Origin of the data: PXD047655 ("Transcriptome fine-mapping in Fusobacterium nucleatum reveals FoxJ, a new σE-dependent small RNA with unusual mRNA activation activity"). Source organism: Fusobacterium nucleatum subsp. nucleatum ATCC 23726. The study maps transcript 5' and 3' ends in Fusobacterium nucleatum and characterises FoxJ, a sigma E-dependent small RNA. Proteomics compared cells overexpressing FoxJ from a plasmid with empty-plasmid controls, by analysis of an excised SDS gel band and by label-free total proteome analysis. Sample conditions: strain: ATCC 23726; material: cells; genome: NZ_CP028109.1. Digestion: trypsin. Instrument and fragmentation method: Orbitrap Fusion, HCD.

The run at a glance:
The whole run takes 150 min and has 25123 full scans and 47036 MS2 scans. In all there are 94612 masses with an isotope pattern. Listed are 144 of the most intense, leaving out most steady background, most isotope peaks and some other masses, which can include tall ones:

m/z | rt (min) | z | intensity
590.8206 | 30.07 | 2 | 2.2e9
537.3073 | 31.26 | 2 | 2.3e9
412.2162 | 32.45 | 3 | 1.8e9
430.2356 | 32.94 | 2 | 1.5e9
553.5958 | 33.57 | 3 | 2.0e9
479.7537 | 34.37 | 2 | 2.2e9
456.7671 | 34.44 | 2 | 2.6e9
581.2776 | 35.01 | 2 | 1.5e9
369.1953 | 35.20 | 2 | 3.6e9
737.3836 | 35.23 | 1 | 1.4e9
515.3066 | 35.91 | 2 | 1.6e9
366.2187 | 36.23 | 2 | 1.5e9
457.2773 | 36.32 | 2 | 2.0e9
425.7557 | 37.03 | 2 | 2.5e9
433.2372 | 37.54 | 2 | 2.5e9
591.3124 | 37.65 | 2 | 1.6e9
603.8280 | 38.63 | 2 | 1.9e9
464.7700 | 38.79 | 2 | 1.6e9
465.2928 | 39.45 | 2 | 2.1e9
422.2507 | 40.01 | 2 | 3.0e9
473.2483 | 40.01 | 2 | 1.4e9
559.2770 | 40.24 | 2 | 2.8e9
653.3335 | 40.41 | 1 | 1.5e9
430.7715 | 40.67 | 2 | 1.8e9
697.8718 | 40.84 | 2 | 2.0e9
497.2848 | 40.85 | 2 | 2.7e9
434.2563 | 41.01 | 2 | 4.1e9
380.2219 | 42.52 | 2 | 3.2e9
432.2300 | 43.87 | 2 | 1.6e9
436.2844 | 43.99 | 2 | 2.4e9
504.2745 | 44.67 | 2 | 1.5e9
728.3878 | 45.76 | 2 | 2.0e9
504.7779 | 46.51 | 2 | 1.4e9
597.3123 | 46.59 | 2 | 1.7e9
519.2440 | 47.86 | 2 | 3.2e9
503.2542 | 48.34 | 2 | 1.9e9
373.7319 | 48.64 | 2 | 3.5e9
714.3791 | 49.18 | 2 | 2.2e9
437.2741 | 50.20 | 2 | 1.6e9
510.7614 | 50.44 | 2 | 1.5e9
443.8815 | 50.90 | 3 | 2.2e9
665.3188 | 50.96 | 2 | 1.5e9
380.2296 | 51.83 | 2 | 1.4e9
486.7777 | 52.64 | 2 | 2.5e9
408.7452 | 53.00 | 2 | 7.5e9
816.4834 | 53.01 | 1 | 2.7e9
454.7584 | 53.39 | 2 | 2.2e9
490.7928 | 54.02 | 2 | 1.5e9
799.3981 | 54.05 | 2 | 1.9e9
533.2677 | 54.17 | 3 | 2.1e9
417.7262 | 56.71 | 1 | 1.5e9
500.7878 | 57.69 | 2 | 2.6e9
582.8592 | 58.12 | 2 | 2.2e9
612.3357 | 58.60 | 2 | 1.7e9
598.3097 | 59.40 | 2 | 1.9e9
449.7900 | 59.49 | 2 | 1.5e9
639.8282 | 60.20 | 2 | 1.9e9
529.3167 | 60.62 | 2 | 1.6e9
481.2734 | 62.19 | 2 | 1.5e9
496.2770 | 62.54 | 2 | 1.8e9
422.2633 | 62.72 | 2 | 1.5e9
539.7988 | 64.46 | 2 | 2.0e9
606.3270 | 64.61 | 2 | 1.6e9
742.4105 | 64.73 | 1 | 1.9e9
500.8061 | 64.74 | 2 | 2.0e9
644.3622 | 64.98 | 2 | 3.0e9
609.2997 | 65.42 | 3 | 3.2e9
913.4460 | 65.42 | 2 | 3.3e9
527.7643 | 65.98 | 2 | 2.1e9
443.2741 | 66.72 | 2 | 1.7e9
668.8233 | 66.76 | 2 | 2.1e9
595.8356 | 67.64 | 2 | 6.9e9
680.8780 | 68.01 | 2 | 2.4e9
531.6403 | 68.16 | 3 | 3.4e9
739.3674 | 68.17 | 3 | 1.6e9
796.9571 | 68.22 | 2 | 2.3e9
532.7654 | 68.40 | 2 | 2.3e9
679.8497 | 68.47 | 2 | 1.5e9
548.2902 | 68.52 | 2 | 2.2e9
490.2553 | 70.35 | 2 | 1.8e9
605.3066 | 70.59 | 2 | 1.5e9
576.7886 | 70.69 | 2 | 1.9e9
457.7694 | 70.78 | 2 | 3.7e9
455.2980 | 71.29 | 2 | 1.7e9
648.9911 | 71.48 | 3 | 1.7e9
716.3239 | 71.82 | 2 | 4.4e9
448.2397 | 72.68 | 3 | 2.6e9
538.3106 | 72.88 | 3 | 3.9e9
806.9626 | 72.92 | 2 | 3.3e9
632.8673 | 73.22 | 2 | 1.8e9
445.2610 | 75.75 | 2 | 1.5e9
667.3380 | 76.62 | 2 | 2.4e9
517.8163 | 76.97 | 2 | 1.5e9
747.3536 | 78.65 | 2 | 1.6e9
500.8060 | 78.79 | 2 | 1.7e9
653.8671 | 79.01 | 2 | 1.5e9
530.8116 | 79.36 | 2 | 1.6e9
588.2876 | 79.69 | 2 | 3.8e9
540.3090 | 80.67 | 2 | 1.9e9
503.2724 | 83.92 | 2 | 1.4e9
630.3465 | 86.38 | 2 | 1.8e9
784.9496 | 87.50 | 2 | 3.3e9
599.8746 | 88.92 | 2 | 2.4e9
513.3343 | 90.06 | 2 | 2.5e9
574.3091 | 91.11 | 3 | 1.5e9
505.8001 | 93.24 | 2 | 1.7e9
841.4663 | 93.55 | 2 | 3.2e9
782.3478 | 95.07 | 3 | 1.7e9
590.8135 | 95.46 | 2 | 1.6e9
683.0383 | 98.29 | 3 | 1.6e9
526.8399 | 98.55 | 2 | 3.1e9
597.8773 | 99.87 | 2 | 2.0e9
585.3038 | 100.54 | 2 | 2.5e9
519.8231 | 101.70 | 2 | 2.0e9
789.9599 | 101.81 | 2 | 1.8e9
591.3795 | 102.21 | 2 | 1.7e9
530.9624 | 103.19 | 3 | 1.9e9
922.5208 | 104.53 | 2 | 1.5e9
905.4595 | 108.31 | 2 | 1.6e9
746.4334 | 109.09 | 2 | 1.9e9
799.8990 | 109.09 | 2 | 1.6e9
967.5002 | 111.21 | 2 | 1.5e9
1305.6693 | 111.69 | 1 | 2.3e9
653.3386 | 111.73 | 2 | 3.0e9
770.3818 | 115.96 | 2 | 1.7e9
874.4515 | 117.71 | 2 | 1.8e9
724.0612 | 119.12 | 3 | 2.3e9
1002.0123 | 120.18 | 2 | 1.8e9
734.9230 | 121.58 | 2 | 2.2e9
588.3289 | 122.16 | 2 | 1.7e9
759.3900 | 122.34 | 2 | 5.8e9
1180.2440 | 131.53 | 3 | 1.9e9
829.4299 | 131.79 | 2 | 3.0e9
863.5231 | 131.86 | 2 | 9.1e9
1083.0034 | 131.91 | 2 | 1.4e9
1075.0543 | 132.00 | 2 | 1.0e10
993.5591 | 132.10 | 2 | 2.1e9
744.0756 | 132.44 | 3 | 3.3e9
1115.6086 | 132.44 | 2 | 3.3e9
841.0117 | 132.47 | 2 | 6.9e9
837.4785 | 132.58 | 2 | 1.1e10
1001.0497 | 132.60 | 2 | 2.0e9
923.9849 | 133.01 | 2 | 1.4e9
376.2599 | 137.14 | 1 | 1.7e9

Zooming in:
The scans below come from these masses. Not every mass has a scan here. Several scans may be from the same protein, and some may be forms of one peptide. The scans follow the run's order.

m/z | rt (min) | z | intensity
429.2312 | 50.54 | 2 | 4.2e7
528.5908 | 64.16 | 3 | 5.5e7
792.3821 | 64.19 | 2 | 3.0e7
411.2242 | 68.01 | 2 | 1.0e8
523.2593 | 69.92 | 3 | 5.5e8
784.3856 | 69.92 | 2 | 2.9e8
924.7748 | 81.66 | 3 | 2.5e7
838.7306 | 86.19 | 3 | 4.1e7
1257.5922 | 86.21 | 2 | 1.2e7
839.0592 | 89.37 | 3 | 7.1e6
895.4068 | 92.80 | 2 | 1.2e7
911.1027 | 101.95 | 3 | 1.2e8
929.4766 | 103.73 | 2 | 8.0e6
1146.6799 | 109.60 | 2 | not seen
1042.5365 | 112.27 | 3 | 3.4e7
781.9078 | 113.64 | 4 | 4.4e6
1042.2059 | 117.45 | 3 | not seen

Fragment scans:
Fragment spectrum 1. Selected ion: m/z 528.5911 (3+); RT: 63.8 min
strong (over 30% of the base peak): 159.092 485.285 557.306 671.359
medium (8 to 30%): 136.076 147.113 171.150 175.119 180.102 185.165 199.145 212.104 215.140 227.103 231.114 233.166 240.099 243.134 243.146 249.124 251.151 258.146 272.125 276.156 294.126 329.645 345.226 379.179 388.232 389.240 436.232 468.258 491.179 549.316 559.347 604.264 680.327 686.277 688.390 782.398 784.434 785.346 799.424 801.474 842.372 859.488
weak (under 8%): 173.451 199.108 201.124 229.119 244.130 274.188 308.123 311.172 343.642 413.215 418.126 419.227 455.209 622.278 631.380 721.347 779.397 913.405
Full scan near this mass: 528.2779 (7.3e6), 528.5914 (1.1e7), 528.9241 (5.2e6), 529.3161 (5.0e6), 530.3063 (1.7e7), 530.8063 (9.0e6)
Fragment annotation:
175.12	y1 +R
274.19	y2 +V
388.23	y3 +N
485.29	y4 +P
243.15	y4++
671.36	y5 +W
799.42	y6 +Q
455.21	b4
308.12	b5++ +C(cam)
686.28	b6 +A
343.64	b6++
785.35	b7 +V
913.41	b8 +Q
468.26	y4-NH3
782.40	y6-NH3
622.28	b6-CH4SO
721.35	b7-CH4SO
311.17	PNV internal
159.09	W immonium
Peptide candidates:
#1 LM(ox)GHC(cam)AVQWPNVR (confidence 0.99)
From: Glutaconate CoA-transferase subunit B (gctB, D5RC24)

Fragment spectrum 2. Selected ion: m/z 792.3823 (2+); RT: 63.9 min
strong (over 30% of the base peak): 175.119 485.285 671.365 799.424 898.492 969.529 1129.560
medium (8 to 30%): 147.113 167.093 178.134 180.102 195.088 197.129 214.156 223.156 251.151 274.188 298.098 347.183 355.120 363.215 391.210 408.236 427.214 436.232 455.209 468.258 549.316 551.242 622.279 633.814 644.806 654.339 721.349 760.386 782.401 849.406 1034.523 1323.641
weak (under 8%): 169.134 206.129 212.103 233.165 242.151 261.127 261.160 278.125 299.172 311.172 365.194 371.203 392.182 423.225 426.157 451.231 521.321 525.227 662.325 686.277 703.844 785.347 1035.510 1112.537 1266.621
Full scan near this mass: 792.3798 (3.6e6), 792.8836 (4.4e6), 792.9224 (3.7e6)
Same neutral mass as scan 1, at another charge and at about the same time. Recurring here: scan 1's b4, b6, b7, y1, y2, y4, y5 and y6.
Fragment annotation:
175.12	y1 +R
274.19	y2 +V
485.29	y4 +PN
671.37	y5 +W
799.42	y6 +Q
898.49	y7 +V
969.53	y8 +A
1129.56	y9 +C(cam)
1266.62	y10 +H
633.81	y10++
1323.64	y11 +G
662.33	y11++
261.13	b2 +LM(ox)
455.21	b4 +GH
686.28	b6 +C(cam)A
785.35	b7 +V
371.20	y3-NH3
468.26	y4-NH3
654.34	y5-NH3
782.40	y6-NH3
1112.54	y9-NH3
197.13	b2-CH4SO
391.21	b4-CH4SO
551.24	b5-CH4SO
622.28	b6-CH4SO
721.35	b7-CH4SO
849.41	b8-CH4SO
427.21	a4
760.39	precursor-CH4SO++
167.09	GH-CO internal
195.09	GH internal
212.10	PN internal
298.10	HC(cam) internal
299.17	AVQ internal
311.17	PNV internal
355.12	GHC(cam) internal
426.16	GHC(cam)A internal
Peptide candidates:
#1 LM(ox)GHC(cam)AVQWPNVR (confidence 0.99)
From: Glutaconate CoA-transferase subunit B (gctB, D5RC24)
Apparently also in the isolation window: HLNALPETSNVM(ox)LK (2+, m/z 791.92): y1 147.11, b2 251.15, b3 365.19, b4 436.23, b5 549.32, y9 1034.52

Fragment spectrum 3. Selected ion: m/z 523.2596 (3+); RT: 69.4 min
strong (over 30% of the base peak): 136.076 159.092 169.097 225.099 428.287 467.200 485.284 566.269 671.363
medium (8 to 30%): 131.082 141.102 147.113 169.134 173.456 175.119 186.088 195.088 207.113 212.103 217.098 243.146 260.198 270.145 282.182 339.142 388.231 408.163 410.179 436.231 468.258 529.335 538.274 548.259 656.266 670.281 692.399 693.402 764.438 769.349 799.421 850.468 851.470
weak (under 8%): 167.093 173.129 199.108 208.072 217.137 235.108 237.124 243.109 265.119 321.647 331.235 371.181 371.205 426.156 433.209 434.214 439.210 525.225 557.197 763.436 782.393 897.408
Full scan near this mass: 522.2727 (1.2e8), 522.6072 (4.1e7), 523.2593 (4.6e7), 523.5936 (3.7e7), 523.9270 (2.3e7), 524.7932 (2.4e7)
Compared with scan 2, this peptide measures about 15.99 Da lighter. The peaks in common include scan 2's y1, y4, y5 and y6. Moved by the same mass: that scan's b4 to 439.21, b6 to 670.28, b7 to 769.35.
Fragment annotation:
175.12	y1 +R
388.23	y3 +NV
485.28	y4 +P
243.15	y4++
671.36	y5 +W
799.42	y6 +Q
439.21	b4
670.28	b6 +C(cam)A
769.35	b7 +V
897.41	b8 +Q
371.21	y3-NH3
468.26	y4-NH3
782.39	y6-NH3
217.14	a2
426.16	GHC(cam)A internal
159.09	W immonium
Peptide candidates:
#1 LMGHC(cam)AVQWPNVR (confidence 0.99)
From: Glutaconate CoA-transferase subunit B (gctB, D5RC24)

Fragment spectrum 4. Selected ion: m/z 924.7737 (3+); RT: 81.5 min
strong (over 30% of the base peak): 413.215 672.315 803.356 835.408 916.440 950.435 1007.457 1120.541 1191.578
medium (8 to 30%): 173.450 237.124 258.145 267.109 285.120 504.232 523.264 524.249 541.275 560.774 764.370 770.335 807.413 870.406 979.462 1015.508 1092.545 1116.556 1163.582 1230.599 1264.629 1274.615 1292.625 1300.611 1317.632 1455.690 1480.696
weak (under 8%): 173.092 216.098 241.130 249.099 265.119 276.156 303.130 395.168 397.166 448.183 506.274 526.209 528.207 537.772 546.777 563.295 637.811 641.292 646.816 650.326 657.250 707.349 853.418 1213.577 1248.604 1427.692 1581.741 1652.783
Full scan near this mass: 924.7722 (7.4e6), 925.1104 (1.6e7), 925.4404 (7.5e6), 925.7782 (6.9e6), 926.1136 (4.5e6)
Fragment annotation:
276.16	y2 +EK
413.22	y3 +H
541.28	y4 +Q
672.32	y5 +M
803.36	y6 +M
916.44	y7 +I
1015.51	y8 +V
1116.56	y9 +T
1230.60	y10 +N
1317.63	y11 +S
1480.70	y12 +Y
1581.74	y13 +T
1652.78	y14 +A
506.27	b4
563.30	b5 +G
650.33	b6 +S
707.35	b7 +G
764.37	b8 +G
835.41	b9 +A
950.44	b10 +N(deam)
1007.46	b11 +G
504.23	b11++
1120.54	b12 +I
560.77	b12++
1191.58	b13 +A
1292.63	b14 +T
646.82	b14++
1455.69	b15 +Y
258.15	y2-H2O
523.26	y4-H2O
524.25	y4-NH3
1213.58	y10-NH3
1300.61	y11-NH3
241.13	b2-NH3
1274.62	b14-H2O
637.81	b14-H2O++
870.41	b18-H2O++
807.41	a9
979.46	a11
1092.55	a12
1163.58	a13
1264.63	a14
1427.69	a15
173.09	AT internal
216.10	NT internal
237.12	TY-CO internal
249.10	HE-H2O internal
265.12	TY internal
267.11	HE internal
285.12	SNT-H2O internal
303.13	SNT internal
395.17	QHE internal
397.17	MQH internal
526.21	MQHE internal
528.21	MMQH internal
Peptide candidates:
#1 TRFTGSGGAN(deam)GIATYSNTVIMMQHEK (confidence 0.99)
From: Glutaconate CoA-transferase subunit B (gctB, D5RC24)

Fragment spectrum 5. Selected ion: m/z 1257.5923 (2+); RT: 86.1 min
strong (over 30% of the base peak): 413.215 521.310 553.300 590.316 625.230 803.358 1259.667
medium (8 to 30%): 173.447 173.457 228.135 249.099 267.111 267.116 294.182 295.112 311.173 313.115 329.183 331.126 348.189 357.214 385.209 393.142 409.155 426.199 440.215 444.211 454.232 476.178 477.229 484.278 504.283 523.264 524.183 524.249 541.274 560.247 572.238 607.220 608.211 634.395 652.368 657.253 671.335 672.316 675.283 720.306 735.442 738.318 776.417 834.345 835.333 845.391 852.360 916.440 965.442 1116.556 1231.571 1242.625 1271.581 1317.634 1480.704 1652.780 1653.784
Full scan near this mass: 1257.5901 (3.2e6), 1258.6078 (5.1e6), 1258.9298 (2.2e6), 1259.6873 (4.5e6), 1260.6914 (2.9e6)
Compared with scan 4, the neutral mass is about 258.13 Da lighter. Recurring here: that scan's y4, y5, y6, y7, y9, y11, y12 and y14.
Fragment annotation:
413.22	y3 +HEK
541.27	y4 +Q
672.32	y5 +M
803.36	y6 +M
916.44	y7 +I
1116.56	y9 +TV
1317.63	y11 +SN
1480.70	y12 +Y
1652.78	y14 +AT
523.26	y4-H2O
524.25	y4-NH3
560.25	b7-H2O
1653.78	y14 isotope
Peptide candidates:
#1 FTGSGGANGIATYSNTVIMMQHEK (confidence 0.90)
From: Glutaconate CoA-transferase subunit B (gctB, D5RC24)

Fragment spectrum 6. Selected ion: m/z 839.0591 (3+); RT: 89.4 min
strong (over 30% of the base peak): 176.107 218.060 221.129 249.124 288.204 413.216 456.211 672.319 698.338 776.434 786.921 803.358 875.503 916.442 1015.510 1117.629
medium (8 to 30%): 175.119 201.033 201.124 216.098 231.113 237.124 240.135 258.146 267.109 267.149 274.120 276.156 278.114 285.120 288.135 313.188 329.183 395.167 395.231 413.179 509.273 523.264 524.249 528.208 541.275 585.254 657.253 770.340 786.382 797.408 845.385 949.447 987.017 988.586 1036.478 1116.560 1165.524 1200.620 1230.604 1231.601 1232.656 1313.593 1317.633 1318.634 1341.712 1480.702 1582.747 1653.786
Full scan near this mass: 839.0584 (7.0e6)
Compared with scan 5, this peptide measures about 0.99 Da heavier. The peaks in common include scan 5's y3, y4, y5, y6, y7, y9, y11 and y12.
Fragment annotation:
276.16	y2 +EK
413.22	y3 +H
541.28	y4 +Q
672.32	y5 +M
803.36	y6 +M
916.44	y7 +I
1015.51	y8 +V
1116.56	y9 +T
1230.60	y10 +N
1317.63	y11 +S
1480.70	y12 +Y
249.12	b2 +FT
258.15	y2-H2O
523.26	y4-H2O
524.25	y4-NH3
231.11	b2-H2O
288.14	b3-H2O
845.39	b10-H2O
221.13	a2
395.17	QHE internal
528.21	MMQH internal
1231.60	y10 isotope
1318.63	y11 isotope
Peptide candidates:
#1 FTGSGGAN(deam)GIATYSNTVIMMQHEK (confidence 0.70)
#2 other (confidence 0.30)
From: Glutaconate CoA-transferase subunit B (gctB, D5RC24), if the peptide is right

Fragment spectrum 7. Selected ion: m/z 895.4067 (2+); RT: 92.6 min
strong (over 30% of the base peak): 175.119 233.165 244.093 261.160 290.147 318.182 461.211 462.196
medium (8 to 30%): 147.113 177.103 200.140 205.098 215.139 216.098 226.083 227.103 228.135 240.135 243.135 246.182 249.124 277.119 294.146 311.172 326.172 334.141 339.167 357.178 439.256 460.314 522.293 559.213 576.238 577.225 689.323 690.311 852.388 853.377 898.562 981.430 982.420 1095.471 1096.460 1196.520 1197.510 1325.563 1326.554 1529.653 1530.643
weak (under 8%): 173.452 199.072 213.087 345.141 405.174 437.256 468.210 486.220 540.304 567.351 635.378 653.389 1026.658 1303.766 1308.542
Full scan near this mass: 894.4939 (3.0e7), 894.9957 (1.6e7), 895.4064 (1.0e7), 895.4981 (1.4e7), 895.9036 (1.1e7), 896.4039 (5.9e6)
Fragment annotation:
175.12	y1 +R
290.15	y2 +D
405.17	y3 +N(deam)
462.20	y4 +G
576.24	y5 +N
689.32	y6 +L
852.39	y7 +Y
981.43	y8 +E
1095.47	y9 +N
1196.52	y10 +T
1325.56	y11 +E
1529.65	y13 +GF
261.16	b2 +FI
318.18	b3 +G
559.21	y5-NH3
1308.54	y11-NH3
233.17	a2
334.14	GFE internal
345.14	ETN internal
Peptide candidates:
#1 FIGFETNEYLNGN(deam)DR (confidence 0.95)
#2 FIGFETNEYLN(deam)GNDR (confidence 0.05)
The fragments leave the site open.
From: Glutaconate CoA-transferase subunit B (gctB, D5RC24)

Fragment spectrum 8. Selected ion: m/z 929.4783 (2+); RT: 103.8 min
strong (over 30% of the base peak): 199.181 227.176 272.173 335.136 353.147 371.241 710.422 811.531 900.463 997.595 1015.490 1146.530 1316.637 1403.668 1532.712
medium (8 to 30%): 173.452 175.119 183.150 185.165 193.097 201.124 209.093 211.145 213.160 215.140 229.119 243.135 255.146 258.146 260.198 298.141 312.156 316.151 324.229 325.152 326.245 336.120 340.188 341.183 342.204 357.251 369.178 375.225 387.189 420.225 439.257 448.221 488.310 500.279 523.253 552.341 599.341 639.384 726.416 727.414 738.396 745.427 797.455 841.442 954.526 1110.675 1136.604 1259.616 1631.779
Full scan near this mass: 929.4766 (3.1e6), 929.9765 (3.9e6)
Fragment annotation:
175.12	y1 +R
272.17	y2 +P
371.24	y3 +V
500.28	y4 +E
710.42	y6 +PI
797.46	y7 +S
900.46	y8 +C
1015.49	y9 +D
1146.53	y10 +M
1259.62	y11 +L
1316.64	y12 +G
1403.67	y13 +S
1532.71	y14 +E
1631.78	y15 +V
227.18	b2 +LI
326.25	b3 +V
599.34	b6 +ESG
255.15	y2-NH3
199.18	a2
183.15	PI-CO internal
185.17	IV-CO internal
201.12	VE-CO internal
211.15	PI internal
213.16	IV internal
215.14	IE-CO internal
229.12	VE internal
243.14	IE internal
258.15	SGL internal
298.14	VES-H2O internal
316.15	VES internal
340.19	PIE internal
342.20	IVE internal
387.19	ESGL internal
439.26	PIEV internal
Peptide candidates:
#1 LIVESGLMDCSPIEVPR (confidence 0.99)
From: Glutaconate CoA-transferase subunit B (gctB, D5RC24)

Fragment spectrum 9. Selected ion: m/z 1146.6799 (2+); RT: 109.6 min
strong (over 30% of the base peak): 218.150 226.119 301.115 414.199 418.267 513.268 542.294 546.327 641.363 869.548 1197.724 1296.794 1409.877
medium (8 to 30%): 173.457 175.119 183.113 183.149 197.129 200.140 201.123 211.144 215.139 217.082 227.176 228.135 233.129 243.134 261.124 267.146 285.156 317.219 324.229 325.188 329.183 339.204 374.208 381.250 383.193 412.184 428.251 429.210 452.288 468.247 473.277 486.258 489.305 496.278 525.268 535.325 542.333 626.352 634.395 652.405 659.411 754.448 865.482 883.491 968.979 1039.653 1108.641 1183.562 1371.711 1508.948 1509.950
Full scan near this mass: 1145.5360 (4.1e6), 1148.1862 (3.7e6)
Fragment annotation:
218.15	y2 +AK
317.22	y3 +V
418.27	y4 +T
489.31	y5 +A
546.33	y6 +G
659.41	y7 +I
869.55	y9 +PL
1039.65	y11 +GL
1197.72	y13 +GT
1296.79	y14 +V
1409.88	y15 +I
1508.95	y16 +V
243.13	b2 +EI
486.26	b4 +KD
883.49	b8
200.14	y2-H2O
201.12	y2-NH3
468.25	b4-H2O
525.27	b5-H2O
865.48	b8-H2O
215.14	a2
301.12	DGQ internal
324.23	LPL internal
329.18	GTGL internal
381.25	GLPL internal
414.20	DGQI internal
429.21	KDGQ internal
452.29	PLIGA internal
1509.95	y16 isotope
Peptide candidates:
#1 EIKDGQIVIVGTGLPLIGATVAK (confidence 0.99)
From: Glutaconate CoA-transferase subunit B (gctB, D5RC24)

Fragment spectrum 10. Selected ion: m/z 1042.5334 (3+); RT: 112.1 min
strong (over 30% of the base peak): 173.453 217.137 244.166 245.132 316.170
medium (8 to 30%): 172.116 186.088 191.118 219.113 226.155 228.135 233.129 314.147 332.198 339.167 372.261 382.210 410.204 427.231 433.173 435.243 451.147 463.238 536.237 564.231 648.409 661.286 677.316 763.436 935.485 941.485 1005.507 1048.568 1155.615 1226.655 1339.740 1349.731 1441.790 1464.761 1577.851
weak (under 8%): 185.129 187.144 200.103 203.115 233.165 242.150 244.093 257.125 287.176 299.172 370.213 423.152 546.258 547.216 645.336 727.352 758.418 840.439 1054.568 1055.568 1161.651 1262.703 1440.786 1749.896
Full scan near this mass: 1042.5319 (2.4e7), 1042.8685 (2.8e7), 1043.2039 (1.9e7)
Fragment annotation:
244.17	y2 +PK
372.26	y3 +K
648.41	y5 +YI
763.44	y6 +D
935.49	y8 +GD
1048.57	y9 +I
1161.65	y10 +I
1262.70	y11 +T
1349.73	y12 +S
1464.76	y13 +N(deam)
1577.85	y14 +L
1749.90	y16 +GD
1005.51	y18++ +PY
245.13	b2 +MI
316.17	b3 +A
463.24	b4 +F
226.16	y2-H2O
217.14	a2
435.24	a4
185.13	IA internal
186.09	GGA internal
191.12	AF-CO internal
200.10	AQ internal
219.11	AF internal
228.14	IN internal
242.15	QI internal
257.13	GAQ internal
299.17	IGGA internal
314.15	GGAQ internal
332.20	IAF internal
427.23	AQIN internal
433.17	PYGD internal
451.15	GDDY internal
546.26	PYGDL internal
661.29	PYGDLN(deam) internal
Peptide candidates:
#1 MIAFIGGAQINPYGDLN(deam)STIIGDDYIKPK (confidence 0.99)
From: Glutaconate CoA-transferase subunit B (gctB, D5RC24)

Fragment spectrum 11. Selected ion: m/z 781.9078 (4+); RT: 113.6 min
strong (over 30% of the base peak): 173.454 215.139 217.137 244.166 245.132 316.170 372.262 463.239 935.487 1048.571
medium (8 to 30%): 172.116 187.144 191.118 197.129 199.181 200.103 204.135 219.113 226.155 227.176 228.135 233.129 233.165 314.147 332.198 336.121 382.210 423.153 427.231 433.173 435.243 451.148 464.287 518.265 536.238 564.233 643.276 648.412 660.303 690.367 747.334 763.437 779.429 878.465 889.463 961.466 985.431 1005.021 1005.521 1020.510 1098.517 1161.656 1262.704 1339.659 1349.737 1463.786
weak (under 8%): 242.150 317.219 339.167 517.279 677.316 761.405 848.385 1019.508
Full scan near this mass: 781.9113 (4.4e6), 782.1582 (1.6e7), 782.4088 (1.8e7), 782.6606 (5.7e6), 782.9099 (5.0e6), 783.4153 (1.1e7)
Compared with scan 10, the neutral mass is about 0.98 Da lighter. The peaks in common include that scan's y3, y5, y6, y8, y9, y10, y11 and y12. Shifted by that mass, divided by the ion's charge: that scan's y13 to 1463.79, y18++ to 1005.02.
Fragment annotation:
244.17	y2 +PK
372.26	y3 +K
648.41	y5 +YI
763.44	y6 +D
878.47	y7 +D
935.49	y8 +G
1048.57	y9 +I
1161.66	y10 +I
1262.70	y11 +T
1349.74	y12 +S
1463.79	y13 +N
1005.02	y18++
245.13	b2 +MI
316.17	b3 +A
463.24	b4 +F
690.37	b7 +IGG
761.41	b8 +A
889.46	b9 +Q
226.16	y2-H2O
217.14	a2
435.24	a4
187.14	TI-CO internal
191.12	AF-CO internal
197.13	TI-H2O internal
199.18	II-CO internal
200.10	AQ internal
215.14	TI internal
219.11	AF internal
227.18	II internal
228.14	IN internal
242.15	QI internal
314.15	GGAQ internal
332.20	IAF internal
336.12	YGD internal
427.23	AQIN internal
433.17	PYGD internal
451.15	GDDY internal
660.30	PYGDLN internal
1005.52	y18++ isotope
Peptide candidates:
#1 MIAFIGGAQINPYGDLNSTIIGDDYIKPK (confidence 0.99)
From: Glutaconate CoA-transferase subunit B (gctB, D5RC24)

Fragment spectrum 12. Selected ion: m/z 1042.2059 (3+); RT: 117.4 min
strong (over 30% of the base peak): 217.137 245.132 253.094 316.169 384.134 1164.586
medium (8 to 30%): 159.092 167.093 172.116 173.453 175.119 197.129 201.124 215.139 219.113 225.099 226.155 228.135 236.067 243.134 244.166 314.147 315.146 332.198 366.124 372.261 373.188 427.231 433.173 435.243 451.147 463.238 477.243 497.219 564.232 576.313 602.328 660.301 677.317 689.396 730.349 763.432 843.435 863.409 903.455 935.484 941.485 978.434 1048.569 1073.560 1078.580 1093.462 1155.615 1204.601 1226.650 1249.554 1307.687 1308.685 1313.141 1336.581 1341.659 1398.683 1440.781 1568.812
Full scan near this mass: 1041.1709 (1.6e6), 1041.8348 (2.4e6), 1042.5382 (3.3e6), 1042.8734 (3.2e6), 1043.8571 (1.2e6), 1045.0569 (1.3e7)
Same neutral mass as scan 11, at another charge, but 4 min later. Recurring here: that scan's b2, b3, b4, y2, y3, y6, y8 and y9.
Fragment annotation:
244.17	y2 +PK
372.26	y3 +K
763.43	y6 +DYI
935.48	y8 +GD
1048.57	y9 +I
245.13	b2 +MI
316.17	b3 +A
463.24	b4 +F
226.16	y2-H2O
217.14	a2
435.24	a4
228.14	IGG internal
314.15	GGAQ internal
332.20	IAF internal
427.23	AQIN internal
433.17	PYGD internal
451.15	GDDY internal
660.30	PYGDLN internal
Peptide candidates:
#1 MIAFIGGAQINPYGDLNSTIIGDDYIKPK (confidence 0.90)
From: Glutaconate CoA-transferase subunit B (gctB, D5RC24)
Apparently also in the isolation window: EIEILNTC(cam)DTLPFQISGVDDNLSENMR (3+, m/z 1041.83): y1 175.12, b2 243.13, y7 863.41, y8 978.43, y9 1093.46, y11 1249.55, y12 1336.58

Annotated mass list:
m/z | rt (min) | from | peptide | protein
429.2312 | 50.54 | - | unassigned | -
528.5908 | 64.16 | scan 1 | LM(ox)GHC(cam)AVQWPNVR | gctB
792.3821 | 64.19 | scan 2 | LM(ox)GHC(cam)AVQWPNVR | gctB
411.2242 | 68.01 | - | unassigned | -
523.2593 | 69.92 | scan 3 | LMGHC(cam)AVQWPNVR | gctB
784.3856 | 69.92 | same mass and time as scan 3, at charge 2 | LMGHC(cam)AVQWPNVR | gctB
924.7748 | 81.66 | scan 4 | TRFTGSGGAN(deam)GIATYSNTVIMMQHEK | gctB
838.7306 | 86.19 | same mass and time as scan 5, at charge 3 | FTGSGGANGIATYSNTVIMMQHEK | gctB
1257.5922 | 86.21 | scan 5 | FTGSGGANGIATYSNTVIMMQHEK | gctB
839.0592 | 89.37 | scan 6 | FTGSGGAN(deam)GIATYSNTVIMMQHEK (uncertain) | gctB, if the peptide is right
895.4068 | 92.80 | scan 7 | FIGFETNEYLNGN(deam)DR (site uncertain) | gctB
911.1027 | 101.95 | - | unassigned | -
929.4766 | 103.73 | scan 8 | LIVESGLMDCSPIEVPR | gctB
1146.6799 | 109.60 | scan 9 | EIKDGQIVIVGTGLPLIGATVAK | gctB
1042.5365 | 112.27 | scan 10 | MIAFIGGAQINPYGDLN(deam)STIIGDDYIKPK | gctB
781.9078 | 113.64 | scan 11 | MIAFIGGAQINPYGDLNSTIIGDDYIKPK | gctB
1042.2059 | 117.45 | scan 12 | MIAFIGGAQINPYGDLNSTIIGDDYIKPK | gctB

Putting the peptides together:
- Scans 1, 2, 3, 4, 5, 7, 8, 9, 10, 11 and 12: 7 peptides of Glutaconate CoA-transferase subunit B (gctB, D5RC24). These scans cover residues 21-43, 52-68 and 75-157 of its 267 residues. Scan 6 may belong here too.